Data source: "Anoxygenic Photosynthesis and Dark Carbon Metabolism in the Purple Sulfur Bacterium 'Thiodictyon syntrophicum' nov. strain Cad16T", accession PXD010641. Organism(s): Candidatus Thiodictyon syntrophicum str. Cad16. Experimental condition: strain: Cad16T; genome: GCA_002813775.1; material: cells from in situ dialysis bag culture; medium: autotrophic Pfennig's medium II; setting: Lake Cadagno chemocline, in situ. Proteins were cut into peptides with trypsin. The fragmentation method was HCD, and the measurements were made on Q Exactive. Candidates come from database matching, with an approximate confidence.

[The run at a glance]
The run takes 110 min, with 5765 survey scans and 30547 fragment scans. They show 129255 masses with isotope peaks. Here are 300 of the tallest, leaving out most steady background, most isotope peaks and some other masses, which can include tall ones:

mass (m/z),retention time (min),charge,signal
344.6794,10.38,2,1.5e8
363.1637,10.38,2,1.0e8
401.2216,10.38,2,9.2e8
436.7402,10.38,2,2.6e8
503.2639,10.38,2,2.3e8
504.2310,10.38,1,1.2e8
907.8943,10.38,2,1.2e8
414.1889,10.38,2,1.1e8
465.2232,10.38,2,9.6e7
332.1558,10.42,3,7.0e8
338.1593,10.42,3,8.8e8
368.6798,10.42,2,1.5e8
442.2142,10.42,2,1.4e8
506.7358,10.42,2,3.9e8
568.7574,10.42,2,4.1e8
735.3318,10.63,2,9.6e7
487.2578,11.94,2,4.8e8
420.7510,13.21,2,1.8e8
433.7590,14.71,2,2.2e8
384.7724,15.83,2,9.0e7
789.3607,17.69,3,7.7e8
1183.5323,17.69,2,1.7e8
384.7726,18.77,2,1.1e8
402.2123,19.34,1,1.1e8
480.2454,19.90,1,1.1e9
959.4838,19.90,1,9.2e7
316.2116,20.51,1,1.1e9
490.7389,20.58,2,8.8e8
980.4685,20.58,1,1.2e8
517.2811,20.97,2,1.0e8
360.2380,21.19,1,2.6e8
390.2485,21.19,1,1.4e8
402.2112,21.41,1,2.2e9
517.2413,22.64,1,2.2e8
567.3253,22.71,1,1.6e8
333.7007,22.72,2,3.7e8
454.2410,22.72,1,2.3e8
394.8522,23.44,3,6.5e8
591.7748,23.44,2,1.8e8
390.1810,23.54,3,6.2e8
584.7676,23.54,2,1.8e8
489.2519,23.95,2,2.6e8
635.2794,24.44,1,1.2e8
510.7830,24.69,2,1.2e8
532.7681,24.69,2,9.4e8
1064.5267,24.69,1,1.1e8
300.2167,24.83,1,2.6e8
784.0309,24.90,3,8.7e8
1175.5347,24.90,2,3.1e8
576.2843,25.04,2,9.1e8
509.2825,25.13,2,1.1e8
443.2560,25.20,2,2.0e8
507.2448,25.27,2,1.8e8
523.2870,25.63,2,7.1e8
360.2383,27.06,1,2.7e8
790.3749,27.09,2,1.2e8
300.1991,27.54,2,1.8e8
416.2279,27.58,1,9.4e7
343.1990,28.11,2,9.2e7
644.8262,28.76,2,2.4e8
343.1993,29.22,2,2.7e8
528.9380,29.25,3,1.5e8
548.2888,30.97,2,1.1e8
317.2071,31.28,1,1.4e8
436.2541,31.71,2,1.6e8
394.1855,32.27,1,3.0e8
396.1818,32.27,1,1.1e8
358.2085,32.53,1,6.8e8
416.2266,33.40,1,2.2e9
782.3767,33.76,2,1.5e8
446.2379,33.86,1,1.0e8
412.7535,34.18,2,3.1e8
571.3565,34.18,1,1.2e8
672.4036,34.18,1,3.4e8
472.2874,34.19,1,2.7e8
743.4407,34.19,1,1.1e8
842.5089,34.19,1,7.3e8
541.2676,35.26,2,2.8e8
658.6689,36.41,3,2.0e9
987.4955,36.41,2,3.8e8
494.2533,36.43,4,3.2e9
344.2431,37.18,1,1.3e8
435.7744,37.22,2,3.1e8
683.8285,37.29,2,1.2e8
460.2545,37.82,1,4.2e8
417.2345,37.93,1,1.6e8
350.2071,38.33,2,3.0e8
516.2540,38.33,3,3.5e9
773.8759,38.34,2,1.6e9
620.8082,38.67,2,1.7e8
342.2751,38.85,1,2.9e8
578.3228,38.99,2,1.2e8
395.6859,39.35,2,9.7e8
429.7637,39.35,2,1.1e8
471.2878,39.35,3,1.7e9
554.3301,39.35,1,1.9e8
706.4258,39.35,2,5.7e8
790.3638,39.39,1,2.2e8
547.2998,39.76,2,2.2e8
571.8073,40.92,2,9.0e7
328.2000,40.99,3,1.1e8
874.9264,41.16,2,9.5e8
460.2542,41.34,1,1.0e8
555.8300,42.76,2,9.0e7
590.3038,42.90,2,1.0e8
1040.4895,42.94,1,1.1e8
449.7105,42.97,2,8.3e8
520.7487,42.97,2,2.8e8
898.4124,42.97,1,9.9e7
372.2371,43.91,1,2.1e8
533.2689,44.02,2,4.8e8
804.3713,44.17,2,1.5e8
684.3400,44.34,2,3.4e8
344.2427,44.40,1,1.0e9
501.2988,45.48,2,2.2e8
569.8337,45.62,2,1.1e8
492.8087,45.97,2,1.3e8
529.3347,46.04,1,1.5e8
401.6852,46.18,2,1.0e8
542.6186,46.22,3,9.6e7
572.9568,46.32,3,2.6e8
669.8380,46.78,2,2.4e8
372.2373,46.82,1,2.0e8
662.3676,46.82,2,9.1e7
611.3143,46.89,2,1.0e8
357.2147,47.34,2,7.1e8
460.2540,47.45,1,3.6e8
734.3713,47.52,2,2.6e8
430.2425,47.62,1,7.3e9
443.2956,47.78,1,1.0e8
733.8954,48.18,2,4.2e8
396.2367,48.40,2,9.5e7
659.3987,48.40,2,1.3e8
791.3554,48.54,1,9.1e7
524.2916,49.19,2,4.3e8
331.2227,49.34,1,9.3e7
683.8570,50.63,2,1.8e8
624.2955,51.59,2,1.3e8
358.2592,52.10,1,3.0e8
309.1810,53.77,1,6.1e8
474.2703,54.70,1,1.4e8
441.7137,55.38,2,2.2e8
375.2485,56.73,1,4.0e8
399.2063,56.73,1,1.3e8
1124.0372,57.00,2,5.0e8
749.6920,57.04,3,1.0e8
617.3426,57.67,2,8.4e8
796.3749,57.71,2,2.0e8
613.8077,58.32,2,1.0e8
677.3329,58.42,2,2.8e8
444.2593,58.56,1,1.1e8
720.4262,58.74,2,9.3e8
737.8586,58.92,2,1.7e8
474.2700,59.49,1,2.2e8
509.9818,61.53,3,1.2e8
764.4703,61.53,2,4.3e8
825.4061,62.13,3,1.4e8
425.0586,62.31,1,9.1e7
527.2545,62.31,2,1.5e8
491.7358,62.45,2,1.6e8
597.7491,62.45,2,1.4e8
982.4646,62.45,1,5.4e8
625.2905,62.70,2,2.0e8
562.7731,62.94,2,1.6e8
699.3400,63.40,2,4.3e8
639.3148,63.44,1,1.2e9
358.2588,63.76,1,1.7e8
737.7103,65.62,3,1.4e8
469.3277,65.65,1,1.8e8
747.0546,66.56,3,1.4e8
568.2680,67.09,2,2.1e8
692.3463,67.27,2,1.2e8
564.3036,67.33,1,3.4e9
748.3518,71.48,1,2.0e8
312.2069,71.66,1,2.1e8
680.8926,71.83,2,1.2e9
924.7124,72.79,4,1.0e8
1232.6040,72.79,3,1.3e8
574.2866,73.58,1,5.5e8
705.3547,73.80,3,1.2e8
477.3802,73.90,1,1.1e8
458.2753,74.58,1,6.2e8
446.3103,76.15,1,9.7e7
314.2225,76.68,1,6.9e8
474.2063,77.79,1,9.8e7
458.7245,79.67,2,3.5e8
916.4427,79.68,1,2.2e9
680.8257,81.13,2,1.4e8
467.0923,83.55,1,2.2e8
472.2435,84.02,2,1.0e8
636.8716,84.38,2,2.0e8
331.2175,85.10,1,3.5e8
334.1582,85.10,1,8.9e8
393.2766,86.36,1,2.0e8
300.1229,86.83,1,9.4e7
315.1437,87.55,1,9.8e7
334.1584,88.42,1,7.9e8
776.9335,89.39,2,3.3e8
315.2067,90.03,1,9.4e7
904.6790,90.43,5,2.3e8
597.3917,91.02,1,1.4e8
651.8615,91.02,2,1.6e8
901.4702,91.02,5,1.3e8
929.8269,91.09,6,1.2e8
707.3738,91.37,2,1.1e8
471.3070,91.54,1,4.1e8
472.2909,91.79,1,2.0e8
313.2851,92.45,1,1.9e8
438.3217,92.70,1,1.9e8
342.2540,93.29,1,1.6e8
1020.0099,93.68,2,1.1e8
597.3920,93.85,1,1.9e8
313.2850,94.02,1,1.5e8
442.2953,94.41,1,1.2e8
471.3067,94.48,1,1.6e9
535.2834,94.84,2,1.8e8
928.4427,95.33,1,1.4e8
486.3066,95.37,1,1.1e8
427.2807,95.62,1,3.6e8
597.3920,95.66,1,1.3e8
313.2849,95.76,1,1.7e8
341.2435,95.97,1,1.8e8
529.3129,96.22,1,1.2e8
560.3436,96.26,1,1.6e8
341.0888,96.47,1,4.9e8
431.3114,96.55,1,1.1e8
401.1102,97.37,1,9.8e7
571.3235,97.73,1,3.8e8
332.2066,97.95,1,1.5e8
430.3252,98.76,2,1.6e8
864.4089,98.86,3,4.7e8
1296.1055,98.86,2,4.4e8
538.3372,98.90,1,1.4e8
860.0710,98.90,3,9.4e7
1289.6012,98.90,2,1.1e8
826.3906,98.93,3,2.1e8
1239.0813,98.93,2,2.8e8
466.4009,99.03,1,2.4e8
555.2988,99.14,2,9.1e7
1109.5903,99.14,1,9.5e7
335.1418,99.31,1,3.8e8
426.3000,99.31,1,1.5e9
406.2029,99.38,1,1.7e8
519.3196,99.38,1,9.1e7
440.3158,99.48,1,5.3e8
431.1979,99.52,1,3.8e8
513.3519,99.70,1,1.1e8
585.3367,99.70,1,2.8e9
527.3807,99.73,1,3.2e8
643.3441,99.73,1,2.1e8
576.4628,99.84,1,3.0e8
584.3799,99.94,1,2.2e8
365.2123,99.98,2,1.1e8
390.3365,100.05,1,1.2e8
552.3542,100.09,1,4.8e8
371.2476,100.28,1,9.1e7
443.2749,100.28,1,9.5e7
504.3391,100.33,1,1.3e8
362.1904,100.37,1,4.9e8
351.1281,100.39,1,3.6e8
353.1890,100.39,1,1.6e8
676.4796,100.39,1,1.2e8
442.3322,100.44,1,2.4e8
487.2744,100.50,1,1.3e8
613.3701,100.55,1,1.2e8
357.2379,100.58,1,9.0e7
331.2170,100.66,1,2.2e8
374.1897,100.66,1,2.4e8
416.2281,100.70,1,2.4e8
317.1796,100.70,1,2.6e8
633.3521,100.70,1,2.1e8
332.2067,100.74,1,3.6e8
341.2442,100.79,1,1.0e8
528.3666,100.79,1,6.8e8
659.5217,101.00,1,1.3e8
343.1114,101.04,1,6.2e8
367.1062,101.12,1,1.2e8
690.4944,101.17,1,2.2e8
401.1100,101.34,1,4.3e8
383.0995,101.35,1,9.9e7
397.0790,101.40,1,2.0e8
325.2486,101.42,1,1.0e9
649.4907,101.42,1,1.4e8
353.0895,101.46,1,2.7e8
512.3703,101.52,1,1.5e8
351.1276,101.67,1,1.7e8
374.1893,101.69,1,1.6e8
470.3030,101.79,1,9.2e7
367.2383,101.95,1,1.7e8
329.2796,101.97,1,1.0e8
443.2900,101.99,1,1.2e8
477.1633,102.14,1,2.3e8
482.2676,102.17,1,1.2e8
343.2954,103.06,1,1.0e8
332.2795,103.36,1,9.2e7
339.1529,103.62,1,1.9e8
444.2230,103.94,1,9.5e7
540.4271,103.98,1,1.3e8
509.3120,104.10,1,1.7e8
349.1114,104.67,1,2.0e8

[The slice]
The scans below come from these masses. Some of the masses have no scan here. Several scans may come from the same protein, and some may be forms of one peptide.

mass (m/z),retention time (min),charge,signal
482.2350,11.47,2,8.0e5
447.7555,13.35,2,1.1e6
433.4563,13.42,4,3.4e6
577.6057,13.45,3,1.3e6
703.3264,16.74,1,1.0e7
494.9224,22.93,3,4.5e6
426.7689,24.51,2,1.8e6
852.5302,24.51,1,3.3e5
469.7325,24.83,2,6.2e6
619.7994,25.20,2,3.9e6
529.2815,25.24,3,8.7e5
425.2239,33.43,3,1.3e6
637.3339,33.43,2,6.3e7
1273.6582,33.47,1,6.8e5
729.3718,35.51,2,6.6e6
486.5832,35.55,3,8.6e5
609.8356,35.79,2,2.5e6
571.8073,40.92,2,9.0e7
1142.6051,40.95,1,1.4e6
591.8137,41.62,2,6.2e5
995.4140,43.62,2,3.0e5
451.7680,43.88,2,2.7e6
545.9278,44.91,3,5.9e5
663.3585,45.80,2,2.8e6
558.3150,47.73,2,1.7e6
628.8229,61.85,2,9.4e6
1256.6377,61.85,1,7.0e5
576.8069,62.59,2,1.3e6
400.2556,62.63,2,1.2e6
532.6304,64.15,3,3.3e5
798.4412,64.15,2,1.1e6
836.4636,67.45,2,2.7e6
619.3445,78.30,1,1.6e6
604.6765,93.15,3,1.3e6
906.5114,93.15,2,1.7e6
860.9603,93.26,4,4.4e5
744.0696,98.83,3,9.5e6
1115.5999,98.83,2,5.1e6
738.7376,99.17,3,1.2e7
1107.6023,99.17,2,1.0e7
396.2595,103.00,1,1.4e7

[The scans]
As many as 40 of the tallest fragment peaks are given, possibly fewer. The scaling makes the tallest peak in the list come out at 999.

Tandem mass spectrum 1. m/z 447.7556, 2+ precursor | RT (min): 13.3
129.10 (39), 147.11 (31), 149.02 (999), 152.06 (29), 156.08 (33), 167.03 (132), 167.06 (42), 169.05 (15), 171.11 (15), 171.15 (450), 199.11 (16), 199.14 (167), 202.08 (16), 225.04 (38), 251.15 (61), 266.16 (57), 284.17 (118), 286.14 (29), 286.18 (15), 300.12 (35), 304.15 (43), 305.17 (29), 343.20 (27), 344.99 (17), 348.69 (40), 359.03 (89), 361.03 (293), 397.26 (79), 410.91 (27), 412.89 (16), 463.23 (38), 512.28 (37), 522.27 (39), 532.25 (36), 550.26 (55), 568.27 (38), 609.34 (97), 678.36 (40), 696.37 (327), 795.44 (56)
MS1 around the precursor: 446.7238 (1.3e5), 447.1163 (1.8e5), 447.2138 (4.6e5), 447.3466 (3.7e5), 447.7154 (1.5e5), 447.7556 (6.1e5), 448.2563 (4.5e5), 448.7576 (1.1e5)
Peaks accounted for: y1-H2O = 129.10; y1 = 147.11; a2 = 171.15; b2 = 199.14; y2-H2O = 266.16; y2 = 284.17; b3 = 286.18; internal SPD = 300.12; y5 2+ = 305.17; y6 2+ = 348.69; y3 = 397.26; internal PDLH = 463.23; y4 = 512.28; y5 = 609.34; y6-H2O = 678.36; y6 = 696.37; y7 = 795.44
Potential peptides:
  VVSPDLHK, probability 99%

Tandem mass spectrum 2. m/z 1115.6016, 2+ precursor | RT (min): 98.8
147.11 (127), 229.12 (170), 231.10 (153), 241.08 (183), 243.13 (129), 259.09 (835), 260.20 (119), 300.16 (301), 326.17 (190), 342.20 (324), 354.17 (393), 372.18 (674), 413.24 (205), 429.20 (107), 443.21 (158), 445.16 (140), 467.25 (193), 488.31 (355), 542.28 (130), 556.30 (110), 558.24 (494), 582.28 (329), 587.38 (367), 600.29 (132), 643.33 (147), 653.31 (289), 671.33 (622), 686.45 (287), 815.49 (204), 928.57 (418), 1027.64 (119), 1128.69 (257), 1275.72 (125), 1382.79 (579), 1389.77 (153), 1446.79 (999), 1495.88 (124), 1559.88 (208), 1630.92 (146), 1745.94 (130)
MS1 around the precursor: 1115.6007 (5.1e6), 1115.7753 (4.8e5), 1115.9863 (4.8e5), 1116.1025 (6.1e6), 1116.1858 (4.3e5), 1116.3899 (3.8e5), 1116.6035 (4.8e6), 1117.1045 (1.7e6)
Peaks accounted for: y1 = 147.11; internal LD = 229.12; a2 = 231.10; b2-H2O = 241.08; internal EI = 243.13; b2 = 259.09; y2 = 260.20; internal LDA = 300.16; internal ILD = 342.20; b3-H2O = 354.17; b3 = 372.18; internal ILDA = 413.24; internal EVVD = 443.21; b4-H2O = 467.25; y4 = 488.31; b5-H2O = 582.28; y5 = 587.38; b5 = 600.29; a6 = 643.33; b6-H2O = 653.31; b6 = 671.33; y6 = 686.45; y7 = 815.49; y8 = 928.57; y9 = 1027.64; y10 = 1128.69; y11 = 1275.72; y13-CH4SO = 1382.79; y12 = 1389.77; y13 = 1446.79; y14-CH4SO = 1495.88; y14 = 1559.88; y15 = 1630.92; y16 = 1745.94
Potential peptides:
  EEILDAIGNM[Oxidation]TVLEVVDLIK, probability 99%

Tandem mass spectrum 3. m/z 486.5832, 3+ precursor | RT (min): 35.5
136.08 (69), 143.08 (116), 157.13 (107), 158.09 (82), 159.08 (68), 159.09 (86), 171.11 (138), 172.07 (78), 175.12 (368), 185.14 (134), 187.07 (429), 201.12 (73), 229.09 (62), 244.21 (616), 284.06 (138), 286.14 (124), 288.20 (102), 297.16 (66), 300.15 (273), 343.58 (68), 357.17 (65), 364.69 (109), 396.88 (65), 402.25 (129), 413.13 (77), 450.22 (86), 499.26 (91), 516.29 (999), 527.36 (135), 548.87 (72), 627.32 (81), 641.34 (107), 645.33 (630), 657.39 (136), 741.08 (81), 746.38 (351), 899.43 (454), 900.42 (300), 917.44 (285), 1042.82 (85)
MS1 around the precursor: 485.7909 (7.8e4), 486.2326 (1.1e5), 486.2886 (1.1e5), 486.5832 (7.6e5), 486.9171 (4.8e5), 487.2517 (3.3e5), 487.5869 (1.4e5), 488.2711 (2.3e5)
Peaks accounted for: b2 = 143.08; y1-NH3 = 158.09; internal GE-CO = 159.08; internal IG = 171.11; internal GN = 172.07; y1 = 175.12; internal GE = 187.07; internal NN = 229.09; internal GEV = 286.14; y2 = 288.20; internal IGE = 300.15; y6-H2O 2+ = 364.69; y3 = 402.25; y8-H2O 2+ = 450.22; y4-NH3 = 499.26; y4 = 516.29; y5-H2O = 627.32; y5 = 645.33; y6 = 746.38; y8-H2O = 899.43; y8-NH3 = 900.42; y8 = 917.44
Potential peptides:
  AAIGEVGNTENNLR, probability 99%

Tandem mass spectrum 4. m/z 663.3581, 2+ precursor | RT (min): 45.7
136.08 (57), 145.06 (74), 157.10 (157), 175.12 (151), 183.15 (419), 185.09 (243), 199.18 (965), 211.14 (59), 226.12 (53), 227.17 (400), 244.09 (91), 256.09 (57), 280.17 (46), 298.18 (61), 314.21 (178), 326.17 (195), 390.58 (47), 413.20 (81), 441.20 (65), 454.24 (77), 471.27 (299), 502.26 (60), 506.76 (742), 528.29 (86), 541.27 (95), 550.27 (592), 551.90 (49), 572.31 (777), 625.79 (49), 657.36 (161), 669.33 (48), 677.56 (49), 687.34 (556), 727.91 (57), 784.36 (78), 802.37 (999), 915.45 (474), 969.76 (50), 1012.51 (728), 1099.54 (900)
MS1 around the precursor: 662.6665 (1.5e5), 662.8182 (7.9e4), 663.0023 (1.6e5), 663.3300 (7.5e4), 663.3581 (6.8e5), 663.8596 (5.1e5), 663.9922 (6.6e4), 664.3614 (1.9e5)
Peaks accounted for: internal SP-CO = 157.10; y1 = 175.12; internal PI-CO = 183.15; internal SP = 185.09; a2 = 199.18; internal PI = 211.14; b2 = 227.17; internal ISP-H2O = 280.17; internal ISP = 298.18; b3 = 314.21; internal PID = 326.17; internal SPID = 413.20; internal PIDD = 441.20; y4-NH3 = 454.24; y4 = 471.27; y9 2+ = 506.76; y10-H2O 2+ = 541.27; y10 2+ = 550.27; y5 = 572.31; y6-H2O = 669.33; y6 = 687.34; y7-H2O = 784.36; y7 = 802.37; y8 = 915.45; y9 = 1012.51; y10 = 1099.54
Potential peptides:
  IISPIDDTPAQR, probability 99%

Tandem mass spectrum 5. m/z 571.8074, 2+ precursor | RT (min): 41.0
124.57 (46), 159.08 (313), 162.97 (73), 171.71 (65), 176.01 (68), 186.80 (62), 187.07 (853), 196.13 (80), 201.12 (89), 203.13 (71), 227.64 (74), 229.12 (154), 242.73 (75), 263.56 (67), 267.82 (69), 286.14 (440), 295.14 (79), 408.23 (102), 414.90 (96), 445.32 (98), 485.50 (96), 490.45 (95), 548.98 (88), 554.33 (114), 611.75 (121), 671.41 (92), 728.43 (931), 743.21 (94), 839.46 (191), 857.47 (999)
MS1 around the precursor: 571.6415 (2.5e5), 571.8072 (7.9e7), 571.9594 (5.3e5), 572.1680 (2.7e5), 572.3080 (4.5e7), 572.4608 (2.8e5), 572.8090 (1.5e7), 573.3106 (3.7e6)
Peaks accounted for: a2 = 159.08; b2 = 187.07; internal VE-CO = 201.12; internal VE = 229.12; b3 = 286.14; y5-H2O = 554.33; y6 = 671.41; y7 = 728.43; y8-H2O = 839.46; y8 = 857.47
Potential peptides:
  DAVEGVPNTIK, probability 90%

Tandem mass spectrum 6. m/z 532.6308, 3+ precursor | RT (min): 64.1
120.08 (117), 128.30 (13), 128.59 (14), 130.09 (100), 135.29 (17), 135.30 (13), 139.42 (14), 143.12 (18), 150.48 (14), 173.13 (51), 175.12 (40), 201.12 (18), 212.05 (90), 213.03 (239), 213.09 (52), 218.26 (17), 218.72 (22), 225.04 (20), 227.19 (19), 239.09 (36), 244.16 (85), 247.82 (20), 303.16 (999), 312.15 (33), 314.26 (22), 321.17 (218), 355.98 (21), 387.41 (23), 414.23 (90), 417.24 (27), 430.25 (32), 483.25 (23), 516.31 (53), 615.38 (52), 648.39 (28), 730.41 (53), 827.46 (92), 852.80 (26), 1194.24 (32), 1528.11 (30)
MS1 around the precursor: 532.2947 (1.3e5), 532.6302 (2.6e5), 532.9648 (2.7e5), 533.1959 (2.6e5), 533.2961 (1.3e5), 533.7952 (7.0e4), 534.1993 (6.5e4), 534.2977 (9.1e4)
Peaks accounted for: a2 = 173.13; y1 = 175.12; b2 = 201.12; b3-NH3 = 312.15; y7 2+ = 414.23; y3 = 417.24; y4 = 516.31; y5 = 615.38; y6 = 730.41; y7 = 827.46
Potential peptides:
  SIQAQGIAPDVVLER, probability 99%

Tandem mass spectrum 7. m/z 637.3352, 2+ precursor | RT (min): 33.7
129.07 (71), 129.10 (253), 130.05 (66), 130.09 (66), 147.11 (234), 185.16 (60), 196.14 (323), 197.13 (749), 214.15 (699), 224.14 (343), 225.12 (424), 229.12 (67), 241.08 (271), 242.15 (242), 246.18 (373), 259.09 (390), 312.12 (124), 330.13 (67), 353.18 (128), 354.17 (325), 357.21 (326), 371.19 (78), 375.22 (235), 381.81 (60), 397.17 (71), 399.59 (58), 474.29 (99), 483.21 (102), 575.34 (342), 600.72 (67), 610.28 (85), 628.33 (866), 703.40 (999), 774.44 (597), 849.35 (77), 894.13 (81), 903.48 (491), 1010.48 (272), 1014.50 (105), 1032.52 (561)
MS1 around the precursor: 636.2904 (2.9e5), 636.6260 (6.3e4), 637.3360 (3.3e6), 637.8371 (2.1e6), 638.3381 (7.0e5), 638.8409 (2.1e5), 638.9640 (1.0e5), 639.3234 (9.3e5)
Peaks accounted for: internal AG = 129.07; y1-H2O = 129.10; y1-NH3 = 130.09; y1 = 147.11; a2 = 214.15; b2-H2O = 224.14; b2-NH3 = 225.12; internal VE = 229.12; internal EE-H2O = 241.08; b2 = 242.15; y2 = 246.18; internal EE = 259.09; internal EEA-H2O = 312.12; internal EEA = 330.13; b3-H2O = 353.18; b3-NH3 = 354.17; y3-H2O = 357.21; b3 = 371.19; y3 = 375.22; y4 = 474.29; b4-NH3 = 483.21; y5 = 575.34; b6-H2O = 610.28; precursor-H2O 2+ = 628.33; y7 = 703.40; y8 = 774.44; y9 = 903.48; b10-H2O = 1010.48; y10-H2O = 1014.50; y10 = 1032.52
Potential peptides:
  QLEEAGATVEVK, probability 99%

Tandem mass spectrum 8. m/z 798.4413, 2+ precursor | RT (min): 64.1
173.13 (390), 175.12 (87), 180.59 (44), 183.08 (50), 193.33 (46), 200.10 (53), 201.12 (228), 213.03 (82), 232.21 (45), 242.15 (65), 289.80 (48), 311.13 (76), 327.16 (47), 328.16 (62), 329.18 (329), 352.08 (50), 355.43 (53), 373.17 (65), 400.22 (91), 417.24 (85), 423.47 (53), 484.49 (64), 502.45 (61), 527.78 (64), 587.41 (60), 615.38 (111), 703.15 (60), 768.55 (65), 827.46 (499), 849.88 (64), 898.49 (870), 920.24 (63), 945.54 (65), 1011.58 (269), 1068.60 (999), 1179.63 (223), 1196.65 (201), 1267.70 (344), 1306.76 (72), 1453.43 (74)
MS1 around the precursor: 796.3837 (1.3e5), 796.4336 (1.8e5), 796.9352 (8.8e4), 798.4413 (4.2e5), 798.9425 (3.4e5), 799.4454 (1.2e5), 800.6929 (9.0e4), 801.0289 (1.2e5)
Same neutral mass as scan 6, at another charge and at about the same time. Recurring here: scan 6's b2, y1, y3, y5 and y7.
Peaks accounted for: a2 = 173.13; y1 = 175.12; internal QA = 200.10; b2 = 201.12; internal IQ = 242.15; internal QAQ = 328.16; b3 = 329.18; b4 = 400.22; y3 = 417.24; y5 = 615.38; y7 = 827.46; y8 = 898.49; y9 = 1011.58; y10 = 1068.60; b12 = 1179.63; y11 = 1196.65; y12 = 1267.70
Potential peptides:
  SIQAQGIAPDVVLER, probability 99%

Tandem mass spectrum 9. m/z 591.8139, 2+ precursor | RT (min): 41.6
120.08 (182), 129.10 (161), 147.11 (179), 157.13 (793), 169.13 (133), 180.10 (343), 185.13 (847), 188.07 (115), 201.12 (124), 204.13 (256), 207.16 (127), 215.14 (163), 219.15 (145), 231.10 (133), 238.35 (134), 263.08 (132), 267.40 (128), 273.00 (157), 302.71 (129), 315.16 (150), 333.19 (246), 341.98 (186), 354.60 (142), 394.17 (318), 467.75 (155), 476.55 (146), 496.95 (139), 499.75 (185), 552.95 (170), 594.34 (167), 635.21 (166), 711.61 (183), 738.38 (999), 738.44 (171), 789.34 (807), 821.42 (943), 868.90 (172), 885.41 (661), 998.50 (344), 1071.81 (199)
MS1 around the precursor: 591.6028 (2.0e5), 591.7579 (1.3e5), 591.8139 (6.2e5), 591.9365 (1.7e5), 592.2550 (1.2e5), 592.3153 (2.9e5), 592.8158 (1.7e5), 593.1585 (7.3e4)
Peaks accounted for: F immonium = 120.08; y1-H2O = 129.10; y1 = 147.11; a2 = 157.13; b2 = 185.13; y2 = 204.13; y3-H2O = 333.19; y9-CH4SO 2+ = 467.75; y9 2+ = 499.75; y7 = 738.38; y8-CH4SO = 821.42; y8 = 885.41; y9 = 998.50
Potential peptides:
  ALIM[Oxidation]GTQTFGK, probability 99%

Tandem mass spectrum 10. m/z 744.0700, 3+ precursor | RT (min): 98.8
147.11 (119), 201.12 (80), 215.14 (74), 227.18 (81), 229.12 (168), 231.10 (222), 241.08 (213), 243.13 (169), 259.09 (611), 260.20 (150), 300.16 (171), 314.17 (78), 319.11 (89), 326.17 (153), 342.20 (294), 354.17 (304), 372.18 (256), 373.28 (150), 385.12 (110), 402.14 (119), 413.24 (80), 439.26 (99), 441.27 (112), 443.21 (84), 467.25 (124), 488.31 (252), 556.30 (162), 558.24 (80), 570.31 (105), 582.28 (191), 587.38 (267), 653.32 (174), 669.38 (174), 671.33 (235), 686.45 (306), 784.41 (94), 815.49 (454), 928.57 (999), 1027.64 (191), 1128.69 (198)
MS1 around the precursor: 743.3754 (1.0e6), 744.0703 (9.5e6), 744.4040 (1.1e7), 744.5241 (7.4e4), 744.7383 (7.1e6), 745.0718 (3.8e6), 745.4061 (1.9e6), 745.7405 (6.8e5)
Same neutral mass as scan 2, at another charge and at about the same time. The peaks in common include that scan's y2, y4, y5, y6, y7, y8, y9 and y10.
Peaks accounted for: y1 = 147.11; internal TV = 201.12; internal EI-CO = 215.14; internal IL = 227.18; internal LD = 229.12; a2 = 231.10; b2-H2O = 241.08; internal EI = 243.13; b2 = 259.09; y2 = 260.20; internal LDA = 300.16; internal VVD = 314.17; internal GNM[Oxidation] = 319.11; internal ILD = 342.20; b3-H2O = 354.17; b3 = 372.18; y3 = 373.28; internal ILDA = 413.24; internal VLEV = 441.27; internal EVVD = 443.21; b4-H2O = 467.25; y4 = 488.31; b5-H2O = 582.28; y5 = 587.38; b6-H2O = 653.32; b6 = 671.33; y6 = 686.45; b7 = 784.41; y7 = 815.49; y8 = 928.57; y9 = 1027.64; y10 = 1128.69
Potential peptides:
  EEILDAIGNM[Oxidation]TVLEVVDLIK, probability 99%

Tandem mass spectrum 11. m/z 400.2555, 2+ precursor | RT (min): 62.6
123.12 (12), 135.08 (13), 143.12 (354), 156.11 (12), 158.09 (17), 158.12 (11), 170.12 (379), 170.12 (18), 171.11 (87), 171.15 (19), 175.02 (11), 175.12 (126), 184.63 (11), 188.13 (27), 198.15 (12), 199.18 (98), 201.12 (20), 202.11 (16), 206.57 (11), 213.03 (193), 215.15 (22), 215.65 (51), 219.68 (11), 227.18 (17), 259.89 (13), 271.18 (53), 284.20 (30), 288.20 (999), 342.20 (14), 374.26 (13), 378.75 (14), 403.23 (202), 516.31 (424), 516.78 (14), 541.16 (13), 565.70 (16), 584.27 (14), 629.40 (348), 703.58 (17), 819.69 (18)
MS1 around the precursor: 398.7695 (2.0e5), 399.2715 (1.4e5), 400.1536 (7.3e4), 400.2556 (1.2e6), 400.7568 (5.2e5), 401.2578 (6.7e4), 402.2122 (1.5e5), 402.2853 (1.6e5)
Peaks accounted for: a2 = 143.12; y1-NH3 = 158.09; b2 = 171.11; y1 = 175.12; internal LI-CO = 199.18; internal LI = 227.18; y2-NH3 = 271.18; b3 = 284.20; y2 = 288.20; internal ILD = 342.20; y3 = 403.23; y4 = 516.31; y5 = 629.40
Potential peptides:
  GLILDLR, probability 99%

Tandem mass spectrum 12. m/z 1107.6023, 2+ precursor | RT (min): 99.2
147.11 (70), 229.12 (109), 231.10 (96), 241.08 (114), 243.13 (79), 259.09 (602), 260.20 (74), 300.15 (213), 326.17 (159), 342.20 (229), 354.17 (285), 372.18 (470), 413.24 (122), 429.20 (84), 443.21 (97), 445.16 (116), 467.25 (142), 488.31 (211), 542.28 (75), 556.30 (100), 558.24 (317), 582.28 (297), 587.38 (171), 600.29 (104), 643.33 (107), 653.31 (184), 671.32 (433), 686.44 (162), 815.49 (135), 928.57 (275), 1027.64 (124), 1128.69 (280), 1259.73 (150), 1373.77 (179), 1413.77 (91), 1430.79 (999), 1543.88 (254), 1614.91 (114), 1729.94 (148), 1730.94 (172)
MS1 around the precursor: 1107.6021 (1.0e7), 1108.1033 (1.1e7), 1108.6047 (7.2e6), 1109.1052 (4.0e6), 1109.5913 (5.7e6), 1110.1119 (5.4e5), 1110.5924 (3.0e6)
Compared with scan 10, the neutral mass is about 16.00 Da lighter. Shared peaks include scan 10's y2, y4, y5, y6, y7, y8, y9 and y10.
Peaks accounted for: y1 = 147.11; internal LD = 229.12; a2 = 231.10; b2-H2O = 241.08; internal EI = 243.13; b2 = 259.09; y2 = 260.20; internal LDA = 300.15; internal ILD = 342.20; b3-H2O = 354.17; b3 = 372.18; internal ILDA = 413.24; internal EVVD = 443.21; b4-H2O = 467.25; y4 = 488.31; b5-H2O = 582.28; y5 = 587.38; b5 = 600.29; a6 = 643.33; b6-H2O = 653.31; b6 = 671.32; y6 = 686.44; y7 = 815.49; y8 = 928.57; y9 = 1027.64; y10 = 1128.69; y11 = 1259.73; y12 = 1373.77; y13-NH3 = 1413.77; y13 = 1430.79; y14 = 1543.88; y15 = 1614.91; y16 = 1729.94; y16 M+1 = 1730.94
Potential peptides:
  EEILDAIGNMTVLEVVDLIK, probability 99%

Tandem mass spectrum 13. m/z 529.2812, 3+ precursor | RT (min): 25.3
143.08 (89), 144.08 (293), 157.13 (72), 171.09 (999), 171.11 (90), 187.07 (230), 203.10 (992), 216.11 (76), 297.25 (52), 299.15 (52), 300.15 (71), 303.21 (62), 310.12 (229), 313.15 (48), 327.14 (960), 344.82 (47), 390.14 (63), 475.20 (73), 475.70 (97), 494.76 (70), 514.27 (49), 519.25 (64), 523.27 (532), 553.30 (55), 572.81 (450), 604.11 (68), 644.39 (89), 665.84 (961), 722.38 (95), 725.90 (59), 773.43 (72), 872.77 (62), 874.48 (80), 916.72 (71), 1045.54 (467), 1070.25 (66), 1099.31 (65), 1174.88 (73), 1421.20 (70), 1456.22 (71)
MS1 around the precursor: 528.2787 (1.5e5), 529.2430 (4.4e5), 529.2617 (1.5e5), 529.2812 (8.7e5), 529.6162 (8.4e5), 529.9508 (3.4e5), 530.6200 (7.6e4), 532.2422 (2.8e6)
Relative to scan 3, the neutral mass is about 128.09 Da heavier. The peaks in common include scan 3's b2. Moved by the same mass: that scan's y1 to 303.21 (y2 here), y4 to 644.39 (y5 here), y5 to 773.43 (y6 here), y6 to 874.48 (y7 here), y8 to 1045.54 (y9 here).
Peaks accounted for: b2 = 143.08; internal IGE = 300.15; y2 = 303.21; y8 2+ = 494.76; y9-H2O 2+ = 514.27; y9 2+ = 523.27; y10 2+ = 572.81; y5 = 644.39; y12 2+ = 665.84; y13 2+ = 722.38; y6 = 773.43; y7 = 874.48; y9 = 1045.54
Potential peptides:
  AAIGEVGNTENNLRK, probability 99%

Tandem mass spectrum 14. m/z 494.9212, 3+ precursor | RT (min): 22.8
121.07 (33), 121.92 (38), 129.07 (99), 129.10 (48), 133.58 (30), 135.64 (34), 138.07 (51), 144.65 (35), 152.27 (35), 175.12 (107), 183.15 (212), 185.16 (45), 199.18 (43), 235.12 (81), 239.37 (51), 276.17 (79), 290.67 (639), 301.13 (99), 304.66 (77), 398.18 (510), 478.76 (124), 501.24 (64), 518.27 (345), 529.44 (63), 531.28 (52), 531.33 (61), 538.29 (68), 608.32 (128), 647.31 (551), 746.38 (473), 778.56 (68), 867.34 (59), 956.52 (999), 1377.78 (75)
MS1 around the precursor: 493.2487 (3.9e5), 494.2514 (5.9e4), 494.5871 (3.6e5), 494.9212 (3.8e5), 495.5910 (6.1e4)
Peaks accounted for: b2 = 129.07; y1 = 175.12; internal HP = 235.12; y2 = 276.17; internal YH = 301.13; internal PYH = 398.18; y8 2+ = 478.76; y4-NH3 = 501.24; y4 = 518.27; y9-H2O 2+ = 538.29; internal PYHPL = 608.32; y5 = 647.31; y6 = 746.38; y8 = 956.52
Potential peptides:
  GAPYHPLVENQTR isolated at M+1, probability 99%

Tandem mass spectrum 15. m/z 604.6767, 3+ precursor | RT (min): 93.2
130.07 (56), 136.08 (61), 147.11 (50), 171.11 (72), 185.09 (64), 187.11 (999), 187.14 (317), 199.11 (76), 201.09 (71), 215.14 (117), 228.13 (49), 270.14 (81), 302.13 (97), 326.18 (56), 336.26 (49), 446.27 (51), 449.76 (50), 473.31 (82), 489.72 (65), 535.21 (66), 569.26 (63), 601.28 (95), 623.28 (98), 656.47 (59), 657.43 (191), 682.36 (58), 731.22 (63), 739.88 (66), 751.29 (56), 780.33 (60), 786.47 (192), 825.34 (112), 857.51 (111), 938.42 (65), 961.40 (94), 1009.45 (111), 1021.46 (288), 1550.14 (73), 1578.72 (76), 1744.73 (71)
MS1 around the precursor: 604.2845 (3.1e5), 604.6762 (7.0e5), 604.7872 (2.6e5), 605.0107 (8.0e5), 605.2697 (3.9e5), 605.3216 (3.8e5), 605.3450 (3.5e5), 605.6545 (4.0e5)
Peaks accounted for: y1 = 147.11; a2 = 187.14; b2 = 215.14; y4 = 473.31; b6 = 601.28; y6 = 657.43; y7 = 786.47; y8 = 857.51
Potential peptides:
  TLAAEDLQLAEALNVLK, probability 90%

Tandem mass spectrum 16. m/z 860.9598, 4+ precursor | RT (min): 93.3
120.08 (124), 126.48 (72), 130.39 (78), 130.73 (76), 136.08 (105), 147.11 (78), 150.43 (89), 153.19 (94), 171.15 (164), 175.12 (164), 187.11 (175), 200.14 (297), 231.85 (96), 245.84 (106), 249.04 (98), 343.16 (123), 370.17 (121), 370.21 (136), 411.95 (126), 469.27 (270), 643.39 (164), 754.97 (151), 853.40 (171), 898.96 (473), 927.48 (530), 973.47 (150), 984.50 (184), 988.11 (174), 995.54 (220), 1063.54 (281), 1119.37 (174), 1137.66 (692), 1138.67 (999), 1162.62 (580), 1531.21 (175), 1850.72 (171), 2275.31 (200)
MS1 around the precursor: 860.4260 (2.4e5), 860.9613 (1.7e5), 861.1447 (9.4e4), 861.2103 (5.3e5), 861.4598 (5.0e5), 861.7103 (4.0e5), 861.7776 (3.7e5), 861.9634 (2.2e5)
Peaks accounted for: y1 = 175.12; internal GALQ = 370.21; b10 = 853.40; y18 2+ = 898.96; y19 2+ = 927.48; y20 2+ = 984.50; y9 = 995.54; b12 = 1063.54
Potential peptides:
  AGPDDVLGGAPLVVLVNGGSASASEIVAGALQDHKR, probability 60%

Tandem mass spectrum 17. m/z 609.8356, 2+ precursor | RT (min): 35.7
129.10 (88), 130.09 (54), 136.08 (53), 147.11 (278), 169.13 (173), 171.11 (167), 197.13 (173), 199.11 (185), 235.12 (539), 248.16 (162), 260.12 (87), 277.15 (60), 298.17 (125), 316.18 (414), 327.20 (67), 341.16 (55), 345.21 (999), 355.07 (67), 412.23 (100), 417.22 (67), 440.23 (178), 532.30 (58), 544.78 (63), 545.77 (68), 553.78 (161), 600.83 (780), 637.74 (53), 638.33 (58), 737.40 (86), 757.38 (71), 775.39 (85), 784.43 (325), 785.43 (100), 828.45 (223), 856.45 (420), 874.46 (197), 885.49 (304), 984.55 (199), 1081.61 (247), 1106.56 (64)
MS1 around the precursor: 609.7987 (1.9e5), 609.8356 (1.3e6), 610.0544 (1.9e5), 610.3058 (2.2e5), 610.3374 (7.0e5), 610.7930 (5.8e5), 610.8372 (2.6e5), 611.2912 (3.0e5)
Peaks accounted for: y1-H2O = 129.10; y1-NH3 = 130.09; y1 = 147.11; internal PV-CO = 169.13; internal TP-CO = 171.11; internal PV = 197.13; internal TP = 199.11; b2 = 235.12; y2 = 248.16; internal PVT = 298.17; b3-H2O = 316.18; y3-H2O = 327.20; internal PWG = 341.16; y3 = 345.21; b4-H2O = 417.22; internal PWGV = 440.23; y10-H2O 2+ = 532.30; precursor-H2O 2+ = 600.83; internal PVTPWG = 638.33; b7-H2O = 757.38; b7 = 775.39; y7 = 784.43; b8-H2O = 856.45; b8 = 874.46; y8 = 885.49; y9 = 984.55; y10 = 1081.61
Potential peptides:
  HPVTPWGVPTK, probability 99%

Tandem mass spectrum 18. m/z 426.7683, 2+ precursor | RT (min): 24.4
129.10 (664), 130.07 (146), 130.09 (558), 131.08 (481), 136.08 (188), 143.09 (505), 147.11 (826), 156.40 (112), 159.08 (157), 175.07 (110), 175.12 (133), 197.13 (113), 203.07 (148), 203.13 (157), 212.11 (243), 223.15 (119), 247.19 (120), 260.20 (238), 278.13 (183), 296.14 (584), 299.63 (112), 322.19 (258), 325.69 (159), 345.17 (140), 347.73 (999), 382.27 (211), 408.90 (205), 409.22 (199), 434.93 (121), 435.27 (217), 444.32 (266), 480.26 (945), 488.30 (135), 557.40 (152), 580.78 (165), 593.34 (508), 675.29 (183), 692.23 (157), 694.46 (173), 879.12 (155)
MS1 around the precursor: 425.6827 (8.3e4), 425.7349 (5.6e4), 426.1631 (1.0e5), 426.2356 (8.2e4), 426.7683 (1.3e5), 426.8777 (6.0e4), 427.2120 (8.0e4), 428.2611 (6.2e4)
Peaks accounted for: y1-H2O = 129.10; y1-NH3 = 130.09; a2 = 131.08; y1 = 147.11; b2 = 159.08; y2 = 260.20; b3-H2O = 278.13; b3 = 296.14; internal AHL = 322.19; y6 2+ = 347.73; b4 = 409.22; internal HLAL = 435.27; y4 = 444.32; b5 = 480.26; y5 = 557.40; b6 = 593.34; y6 = 694.46
Potential peptides:
  SAHLALLK, probability 99%

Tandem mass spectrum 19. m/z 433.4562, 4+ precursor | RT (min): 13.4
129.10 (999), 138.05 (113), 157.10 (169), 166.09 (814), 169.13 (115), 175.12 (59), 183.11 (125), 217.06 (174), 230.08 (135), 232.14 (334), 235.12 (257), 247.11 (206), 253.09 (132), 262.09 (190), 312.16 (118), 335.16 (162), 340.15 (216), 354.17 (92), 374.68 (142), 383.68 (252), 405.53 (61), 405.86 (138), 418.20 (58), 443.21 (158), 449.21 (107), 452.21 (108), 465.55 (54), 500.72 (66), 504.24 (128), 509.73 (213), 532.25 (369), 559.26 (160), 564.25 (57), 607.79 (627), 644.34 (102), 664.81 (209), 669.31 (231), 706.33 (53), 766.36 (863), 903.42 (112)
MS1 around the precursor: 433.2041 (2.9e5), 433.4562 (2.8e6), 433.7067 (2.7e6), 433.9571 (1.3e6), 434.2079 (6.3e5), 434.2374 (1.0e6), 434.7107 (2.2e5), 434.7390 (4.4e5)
Peaks accounted for: a2 = 129.10; b2 = 157.10; y1 = 175.12; y2 = 232.14; internal HP = 235.12; internal VM[Oxidation] = 247.11; internal DH = 253.09; internal M[Oxidation]N = 262.09; internal PVD = 312.16; y7 2+ = 335.16; y8-H2O 2+ = 374.68; y8 2+ = 383.68; y12 3+ = 405.53; y4 = 418.20; y9-H2O 2+ = 443.21; internal PVDH = 449.21; y9 2+ = 452.21; y10-H2O 2+ = 500.72; y10 2+ = 509.73; y6 = 532.25; y11 2+ = 559.26; y12 2+ = 607.79; y13 2+ = 664.81; y7 = 669.31; y8 = 766.36; y9 = 903.42
Potential peptides:
  GVVM[Oxidation]NPVDHPHGGGEGR, probability 99%

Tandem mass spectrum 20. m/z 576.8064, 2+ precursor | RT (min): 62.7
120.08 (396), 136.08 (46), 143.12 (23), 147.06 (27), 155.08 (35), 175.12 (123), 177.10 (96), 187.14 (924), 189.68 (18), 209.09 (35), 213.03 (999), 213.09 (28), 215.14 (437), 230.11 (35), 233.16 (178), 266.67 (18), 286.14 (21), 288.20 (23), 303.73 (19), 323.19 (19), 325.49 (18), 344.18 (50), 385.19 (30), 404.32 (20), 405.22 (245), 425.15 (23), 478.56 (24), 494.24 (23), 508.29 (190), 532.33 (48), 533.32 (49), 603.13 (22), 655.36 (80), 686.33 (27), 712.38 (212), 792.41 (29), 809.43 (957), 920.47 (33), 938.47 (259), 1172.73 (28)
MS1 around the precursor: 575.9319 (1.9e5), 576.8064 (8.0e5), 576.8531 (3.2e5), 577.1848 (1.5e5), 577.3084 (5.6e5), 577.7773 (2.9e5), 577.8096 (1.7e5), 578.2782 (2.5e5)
Peaks accounted for: F immonium = 120.08; Y immonium = 136.08; internal PG = 155.08; y1 = 175.12; a2 = 187.14; b2 = 215.14; y2 = 288.20; b3 = 344.18; y7 2+ = 405.22; y4 = 508.29; y5 = 655.36; y6 = 712.38; y7-NH3 = 792.41; y7 = 809.43; y8-H2O = 920.47; y8 = 938.47
Potential peptides:
  TLEPGFGYLR, probability 99%

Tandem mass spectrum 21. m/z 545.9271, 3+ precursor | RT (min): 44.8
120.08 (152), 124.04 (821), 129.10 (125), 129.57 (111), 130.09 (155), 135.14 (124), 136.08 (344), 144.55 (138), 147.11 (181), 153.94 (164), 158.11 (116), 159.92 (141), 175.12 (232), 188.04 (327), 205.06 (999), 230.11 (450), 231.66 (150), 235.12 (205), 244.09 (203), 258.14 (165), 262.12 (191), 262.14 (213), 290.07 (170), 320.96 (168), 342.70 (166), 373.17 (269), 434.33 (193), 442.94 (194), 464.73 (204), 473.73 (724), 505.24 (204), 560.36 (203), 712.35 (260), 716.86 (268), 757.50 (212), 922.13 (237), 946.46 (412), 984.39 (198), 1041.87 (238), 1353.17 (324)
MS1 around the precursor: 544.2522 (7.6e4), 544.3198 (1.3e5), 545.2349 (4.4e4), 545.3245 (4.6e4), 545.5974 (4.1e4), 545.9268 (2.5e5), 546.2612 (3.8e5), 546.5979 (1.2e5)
Peaks accounted for: y1-H2O = 129.10; y1-NH3 = 130.09; Y immonium = 136.08; y1 = 147.11; b2 = 205.06; internal LSG = 258.14; y2 = 262.14; internal SGLD = 373.17; y8-H2O 2+ = 464.73; y8 2+ = 473.73; y6 = 712.35; y8 = 946.46
Potential peptides:
  GM[Oxidation]LSGLDPHSSYLDK, probability 90%

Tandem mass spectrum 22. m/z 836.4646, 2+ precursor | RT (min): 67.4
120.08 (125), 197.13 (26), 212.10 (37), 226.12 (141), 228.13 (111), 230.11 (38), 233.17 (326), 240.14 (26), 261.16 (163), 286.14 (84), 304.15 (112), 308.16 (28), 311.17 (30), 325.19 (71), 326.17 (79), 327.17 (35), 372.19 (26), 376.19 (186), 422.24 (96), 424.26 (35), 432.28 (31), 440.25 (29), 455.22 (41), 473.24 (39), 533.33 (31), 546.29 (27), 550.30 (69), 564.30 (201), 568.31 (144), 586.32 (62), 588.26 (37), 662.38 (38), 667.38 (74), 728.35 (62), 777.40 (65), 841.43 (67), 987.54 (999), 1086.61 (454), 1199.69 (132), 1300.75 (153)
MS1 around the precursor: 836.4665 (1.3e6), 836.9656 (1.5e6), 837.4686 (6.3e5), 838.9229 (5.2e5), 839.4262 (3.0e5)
Peaks accounted for: internal VP = 197.13; internal QT-H2O = 212.10; b3-H2O = 226.12; internal VQ = 228.13; internal QT = 230.11; internal PID = 326.17; b4 = 372.19; y4 = 432.28; b5 = 473.24; y5 = 533.33; b6-H2O = 568.31; b6 = 586.32; y6 = 662.38; b7-H2O = 667.38; y7 = 777.40; y9 = 987.54; y10 = 1086.61; y11 = 1199.69; y12 = 1300.75
Potential peptides:
  GSVQTIVPIDETTALK, probability 99%

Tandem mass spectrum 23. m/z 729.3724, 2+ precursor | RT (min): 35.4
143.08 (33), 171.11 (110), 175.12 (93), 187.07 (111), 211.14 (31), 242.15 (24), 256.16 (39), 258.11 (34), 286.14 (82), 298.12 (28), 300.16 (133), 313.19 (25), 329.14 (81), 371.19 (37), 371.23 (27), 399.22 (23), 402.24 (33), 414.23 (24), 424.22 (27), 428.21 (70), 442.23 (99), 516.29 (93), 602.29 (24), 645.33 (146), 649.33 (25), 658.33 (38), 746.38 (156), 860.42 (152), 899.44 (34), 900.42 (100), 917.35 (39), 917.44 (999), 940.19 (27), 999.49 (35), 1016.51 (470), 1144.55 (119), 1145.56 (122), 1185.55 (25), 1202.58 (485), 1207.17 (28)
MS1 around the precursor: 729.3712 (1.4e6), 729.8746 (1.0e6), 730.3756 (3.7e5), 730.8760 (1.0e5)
Same neutral mass as scan 3, at another charge and at about the same time. Shared peaks include scan 3's b2, y1, y3, y4, y5, y6 and y8.
Peaks accounted for: b2 = 143.08; internal IG = 171.11; y1 = 175.12; internal GE = 187.07; internal AIG = 242.15; b3 = 256.16; internal GEV = 286.14; internal IGE = 300.16; b4 = 313.19; internal AIGE = 371.19; internal IGEV = 399.22; y3 = 402.24; a5 = 414.23; b5-H2O = 424.22; b5 = 442.23; y4 = 516.29; y5 = 645.33; y12-H2O 2+ = 649.33; y12 2+ = 658.33; y6 = 746.38; y7 = 860.42; y8-H2O = 899.44; y8-NH3 = 900.42; y8 = 917.44; y9-NH3 = 999.49; y9 = 1016.51; y10 = 1145.56; y11-NH3 = 1185.55; y11 = 1202.58
Potential peptides:
  AAIGEVGNTENNLR, probability 99%

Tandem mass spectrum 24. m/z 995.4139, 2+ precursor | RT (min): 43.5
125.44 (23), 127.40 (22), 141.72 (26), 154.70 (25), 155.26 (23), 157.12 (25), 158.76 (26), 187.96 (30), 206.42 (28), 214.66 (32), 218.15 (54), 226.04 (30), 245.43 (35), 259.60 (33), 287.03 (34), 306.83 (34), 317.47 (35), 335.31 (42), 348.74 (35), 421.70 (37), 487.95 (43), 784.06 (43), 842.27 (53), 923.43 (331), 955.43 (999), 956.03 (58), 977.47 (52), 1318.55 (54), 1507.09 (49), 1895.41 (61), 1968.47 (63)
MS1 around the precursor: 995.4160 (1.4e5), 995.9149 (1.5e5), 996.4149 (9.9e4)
Peaks accounted for: nothing assigned
Potential peptides: no reliable match

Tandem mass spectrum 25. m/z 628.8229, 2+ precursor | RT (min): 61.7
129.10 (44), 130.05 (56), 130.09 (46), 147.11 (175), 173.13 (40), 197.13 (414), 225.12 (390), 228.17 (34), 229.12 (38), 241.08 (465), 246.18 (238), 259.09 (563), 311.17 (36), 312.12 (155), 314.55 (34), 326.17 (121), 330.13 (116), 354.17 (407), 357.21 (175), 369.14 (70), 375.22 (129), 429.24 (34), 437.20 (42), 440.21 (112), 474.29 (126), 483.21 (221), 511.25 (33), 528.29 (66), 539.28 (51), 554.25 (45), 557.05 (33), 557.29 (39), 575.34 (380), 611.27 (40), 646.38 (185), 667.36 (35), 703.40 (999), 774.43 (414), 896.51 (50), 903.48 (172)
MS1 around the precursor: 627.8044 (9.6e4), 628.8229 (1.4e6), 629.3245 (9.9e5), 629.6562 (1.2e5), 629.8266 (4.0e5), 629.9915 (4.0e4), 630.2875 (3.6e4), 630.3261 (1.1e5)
Relative to scan 7, this peptide measures about 17.02 Da lighter. The peaks in common include that scan's y1, y2, y3, y4, y5, y7, y8 and y9. Shifted by that mass: scan 7's b2 to 225.12, b3 to 354.17.
Peaks accounted for: y1-H2O = 129.10; y1-NH3 = 130.09; y1 = 147.11; a2 = 197.13; b2 = 225.12; y2-H2O = 228.17; internal VE = 229.12; internal EE-H2O = 241.08; y2 = 246.18; internal EE = 259.09; internal EEA-H2O = 312.12; a3 = 326.17; internal EEA = 330.13; b3 = 354.17; y3-H2O = 357.21; y3 = 375.22; internal TVEV = 429.24; y4 = 474.29; b4 = 483.21; b5 = 554.25; y5 = 575.34; b6 = 611.27; y6 = 646.38; y7 = 703.40; y8 = 774.43; y9 = 903.48
Potential peptides:
  [Gln->pyro-Glu]-QLEEAGATVEVK, probability 99%

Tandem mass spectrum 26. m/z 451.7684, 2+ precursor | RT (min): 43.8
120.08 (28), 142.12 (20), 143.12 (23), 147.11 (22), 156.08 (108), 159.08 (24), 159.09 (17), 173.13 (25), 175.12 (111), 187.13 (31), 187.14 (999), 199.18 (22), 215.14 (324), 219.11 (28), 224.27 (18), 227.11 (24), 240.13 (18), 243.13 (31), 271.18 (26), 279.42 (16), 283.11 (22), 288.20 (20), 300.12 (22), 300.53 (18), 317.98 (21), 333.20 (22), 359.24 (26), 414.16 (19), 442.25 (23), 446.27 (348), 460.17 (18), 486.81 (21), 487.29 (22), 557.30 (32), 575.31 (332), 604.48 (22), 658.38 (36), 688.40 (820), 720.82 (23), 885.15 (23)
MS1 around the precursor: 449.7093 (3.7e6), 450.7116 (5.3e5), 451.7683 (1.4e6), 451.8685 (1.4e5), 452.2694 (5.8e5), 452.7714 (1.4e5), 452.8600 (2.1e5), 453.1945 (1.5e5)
Peaks accounted for: internal SA = 159.08; y1 = 175.12; a2 = 187.14; b2 = 215.14; internal LE = 243.13; y2-NH3 = 271.18; y2 = 288.20; y3 = 359.24; y4 = 446.27; y5-H2O = 557.30; y5 = 575.31; y6 = 688.40
Potential peptides:
  TLLESAIR, probability 99%

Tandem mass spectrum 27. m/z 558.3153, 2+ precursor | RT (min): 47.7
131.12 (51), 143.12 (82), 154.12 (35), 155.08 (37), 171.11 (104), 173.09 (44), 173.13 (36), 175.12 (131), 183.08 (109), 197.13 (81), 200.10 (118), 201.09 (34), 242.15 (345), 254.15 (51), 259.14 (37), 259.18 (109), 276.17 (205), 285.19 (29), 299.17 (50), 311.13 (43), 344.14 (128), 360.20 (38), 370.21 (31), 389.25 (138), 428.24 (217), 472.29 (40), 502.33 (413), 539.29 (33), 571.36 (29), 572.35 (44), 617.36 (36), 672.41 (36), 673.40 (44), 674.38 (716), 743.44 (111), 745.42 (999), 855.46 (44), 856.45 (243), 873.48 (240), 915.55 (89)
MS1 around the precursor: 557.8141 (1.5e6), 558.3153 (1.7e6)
Peaks accounted for: internal GL-CO = 143.12; internal GL = 171.11; y1 = 175.12; internal QA = 200.10; b3 = 242.15; y2-NH3 = 259.14; y2 = 276.17; internal GLQ = 299.17; b4 = 370.21; y3 = 389.25; y8-H2O 2+ = 428.24; y4 = 502.33; y5 = 617.36; y6 = 674.38; y7 = 745.42; y8-H2O = 855.46; y8-NH3 = 856.45; y8 = 873.48
Potential peptides:
  AGLQAGDLITR isolated at M+1, probability 99%

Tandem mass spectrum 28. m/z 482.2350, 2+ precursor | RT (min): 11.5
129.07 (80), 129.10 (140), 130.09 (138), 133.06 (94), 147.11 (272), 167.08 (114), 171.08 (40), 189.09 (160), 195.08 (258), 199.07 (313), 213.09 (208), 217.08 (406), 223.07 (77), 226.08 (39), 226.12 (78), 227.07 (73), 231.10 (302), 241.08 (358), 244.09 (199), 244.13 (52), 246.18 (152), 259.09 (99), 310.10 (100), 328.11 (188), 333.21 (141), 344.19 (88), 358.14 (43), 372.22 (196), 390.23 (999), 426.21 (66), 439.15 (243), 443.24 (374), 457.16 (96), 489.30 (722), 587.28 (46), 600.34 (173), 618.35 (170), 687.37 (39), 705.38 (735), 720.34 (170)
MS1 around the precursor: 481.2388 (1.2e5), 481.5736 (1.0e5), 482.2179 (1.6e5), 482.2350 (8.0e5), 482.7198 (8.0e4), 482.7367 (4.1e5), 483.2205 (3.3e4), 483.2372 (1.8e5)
Peaks accounted for: y1-H2O = 129.10; y1-NH3 = 130.09; y1 = 147.11; internal ES-CO = 189.09; internal ES-H2O = 199.07; internal ES = 217.08; internal VGS-H2O = 226.12; a2 = 231.10; b2-H2O = 241.08; internal VGS = 244.13; y2 = 246.18; b2 = 259.09; b3-H2O = 328.11; y3 = 333.21; y7-H2O 2+ = 344.19; y4-H2O = 372.22; y4 = 390.23; b4-H2O = 457.16; y5 = 489.30; y6-H2O = 600.34; y6 = 618.35; y7-H2O = 687.37; y7 = 705.38
Potential peptides:
  EESEVGSVK, probability 99%

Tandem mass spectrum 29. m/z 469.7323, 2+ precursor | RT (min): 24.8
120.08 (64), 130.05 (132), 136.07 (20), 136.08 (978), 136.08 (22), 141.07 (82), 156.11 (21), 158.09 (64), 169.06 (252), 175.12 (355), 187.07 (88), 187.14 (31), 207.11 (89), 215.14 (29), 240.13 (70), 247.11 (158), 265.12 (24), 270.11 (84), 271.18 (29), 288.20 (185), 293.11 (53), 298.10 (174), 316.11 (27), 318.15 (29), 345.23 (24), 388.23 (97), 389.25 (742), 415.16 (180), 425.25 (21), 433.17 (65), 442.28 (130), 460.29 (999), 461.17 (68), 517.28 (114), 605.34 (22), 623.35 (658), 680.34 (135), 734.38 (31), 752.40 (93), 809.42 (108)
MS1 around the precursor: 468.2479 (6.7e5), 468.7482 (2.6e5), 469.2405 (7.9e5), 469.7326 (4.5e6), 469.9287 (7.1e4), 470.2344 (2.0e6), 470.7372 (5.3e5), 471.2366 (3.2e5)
Peaks accounted for: Y immonium = 136.08; y1-NH3 = 158.09; b2-H2O = 169.06; y1 = 175.12; b2 = 187.07; internal TL-CO = 187.14; internal TL = 215.14; internal EY-CO = 265.12; y2-NH3 = 271.18; y2 = 288.20; internal EY = 293.11; b3-H2O = 298.10; b3 = 316.11; y3 = 389.25; y4-H2O = 442.28; y4 = 460.29; b4-H2O = 461.17; y5-H2O = 605.34; y5 = 623.35; y6-H2O = 734.38; y6 = 752.40; y7 = 809.42
Potential peptides:
  EGEYATLR, probability 99%

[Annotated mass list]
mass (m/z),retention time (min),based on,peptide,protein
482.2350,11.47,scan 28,EESEVGSVK,Peptidase (A0A2K8U1S6)
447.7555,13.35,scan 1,VVSPDLHK,rplB
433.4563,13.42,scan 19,GVVM[Oxidation]NPVDHPHGGGEGR,rplB
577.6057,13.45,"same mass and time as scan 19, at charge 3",GVVM[Oxidation]NPVDHPHGGGEGR,rplB
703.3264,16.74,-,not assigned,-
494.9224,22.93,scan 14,GAPYHPLVENQTR isolated at M+1,rplB
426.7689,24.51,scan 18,SAHLALLK,rplB
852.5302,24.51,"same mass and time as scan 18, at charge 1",SAHLALLK,rplB
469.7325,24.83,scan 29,EGEYATLR,rplB
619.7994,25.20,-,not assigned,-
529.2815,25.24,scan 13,AAIGEVGNTENNLRK,rplB
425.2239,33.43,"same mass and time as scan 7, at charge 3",QLEEAGATVEVK,rplL
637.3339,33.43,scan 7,QLEEAGATVEVK,rplL
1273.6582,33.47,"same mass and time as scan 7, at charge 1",QLEEAGATVEVK,rplL
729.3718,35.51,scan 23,AAIGEVGNTENNLR,rplB
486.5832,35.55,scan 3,AAIGEVGNTENNLR,rplB
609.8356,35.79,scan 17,HPVTPWGVPTK,rplB
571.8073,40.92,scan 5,DAVEGVPNTIK,rplL
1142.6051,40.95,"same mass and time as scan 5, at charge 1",DAVEGVPNTIK,rplL
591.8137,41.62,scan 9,ALIM[Oxidation]GTQTFGK,Peptidase (A0A2K8U1S6)
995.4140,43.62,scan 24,not assigned,-
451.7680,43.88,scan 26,TLLESAIR,Peptidase (A0A2K8U1S6)
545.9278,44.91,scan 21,GM[Oxidation]LSGLDPHSSYLDK,Peptidase (A0A2K8U1S6)
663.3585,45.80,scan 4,IISPIDDTPAQR,Peptidase (A0A2K8U1S6)
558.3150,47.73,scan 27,AGLQAGDLITR isolated at M+1,Peptidase (A0A2K8U1S6)
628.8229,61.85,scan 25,[Gln->pyro-Glu]-QLEEAGATVEVK,rplL
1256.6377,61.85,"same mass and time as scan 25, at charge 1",[Gln->pyro-Glu]-QLEEAGATVEVK,rplL
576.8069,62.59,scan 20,TLEPGFGYLR,Peptidase (A0A2K8U1S6)
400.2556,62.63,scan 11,GLILDLR,Peptidase (A0A2K8U1S6)
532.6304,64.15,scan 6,SIQAQGIAPDVVLER,Peptidase (A0A2K8U1S6)
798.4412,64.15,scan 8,SIQAQGIAPDVVLER,Peptidase (A0A2K8U1S6)
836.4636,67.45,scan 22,GSVQTIVPIDETTALK,Peptidase (A0A2K8U1S6)
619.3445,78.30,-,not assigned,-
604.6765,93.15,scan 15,TLAAEDLQLAEALNVLK,Peptidase (A0A2K8U1S6)
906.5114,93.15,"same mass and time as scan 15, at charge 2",TLAAEDLQLAEALNVLK,Peptidase (A0A2K8U1S6)
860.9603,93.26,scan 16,AGPDDVLGGAPLVVLVNGGSASASEIVAGALQDHKR (uncertain),"Peptidase (A0A2K8U1S6), if the peptide is right"
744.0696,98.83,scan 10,EEILDAIGNM[Oxidation]TVLEVVDLIK,rplL
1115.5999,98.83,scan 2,EEILDAIGNM[Oxidation]TVLEVVDLIK,rplL
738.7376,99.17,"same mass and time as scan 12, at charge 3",EEILDAIGNMTVLEVVDLIK,rplL
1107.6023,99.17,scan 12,EEILDAIGNMTVLEVVDLIK,rplL
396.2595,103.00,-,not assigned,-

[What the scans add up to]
- Scans 1, 3, 13, 14, 17, 18, 19, 23 and 29: 8 peptides of Large ribosomal subunit protein uL2 (rplB, A0A2K8UDJ3, Candidatus Thiodictyon). These scans cover residues 19-39, 88-95, 168-175, 190-204, 222-238 and 244-254 of its 275 residues.
- Scans 2, 5, 7, 10, 12 and 25: 3 peptides of Large ribosomal subunit protein bL12 (rplL, A0A2K8U4J3, Candidatus Thiodictyon). These scans cover residues 6-25, 90-100 and 114-125 of its 125 residues.
- Scans 4, 6, 8, 9, 11, 15, 20, 21, 22, 26, 27 and 28: 11 peptides of Peptidase (THSYN_00135, A0A2K8U1S6, Candidatus Thiodictyon). These scans cover residues 109-131, 161-183, 240-249, 278-284, 359-385, 398-412, 419-427 and 452-468 of its 479 residues. Scan 16 may belong here too.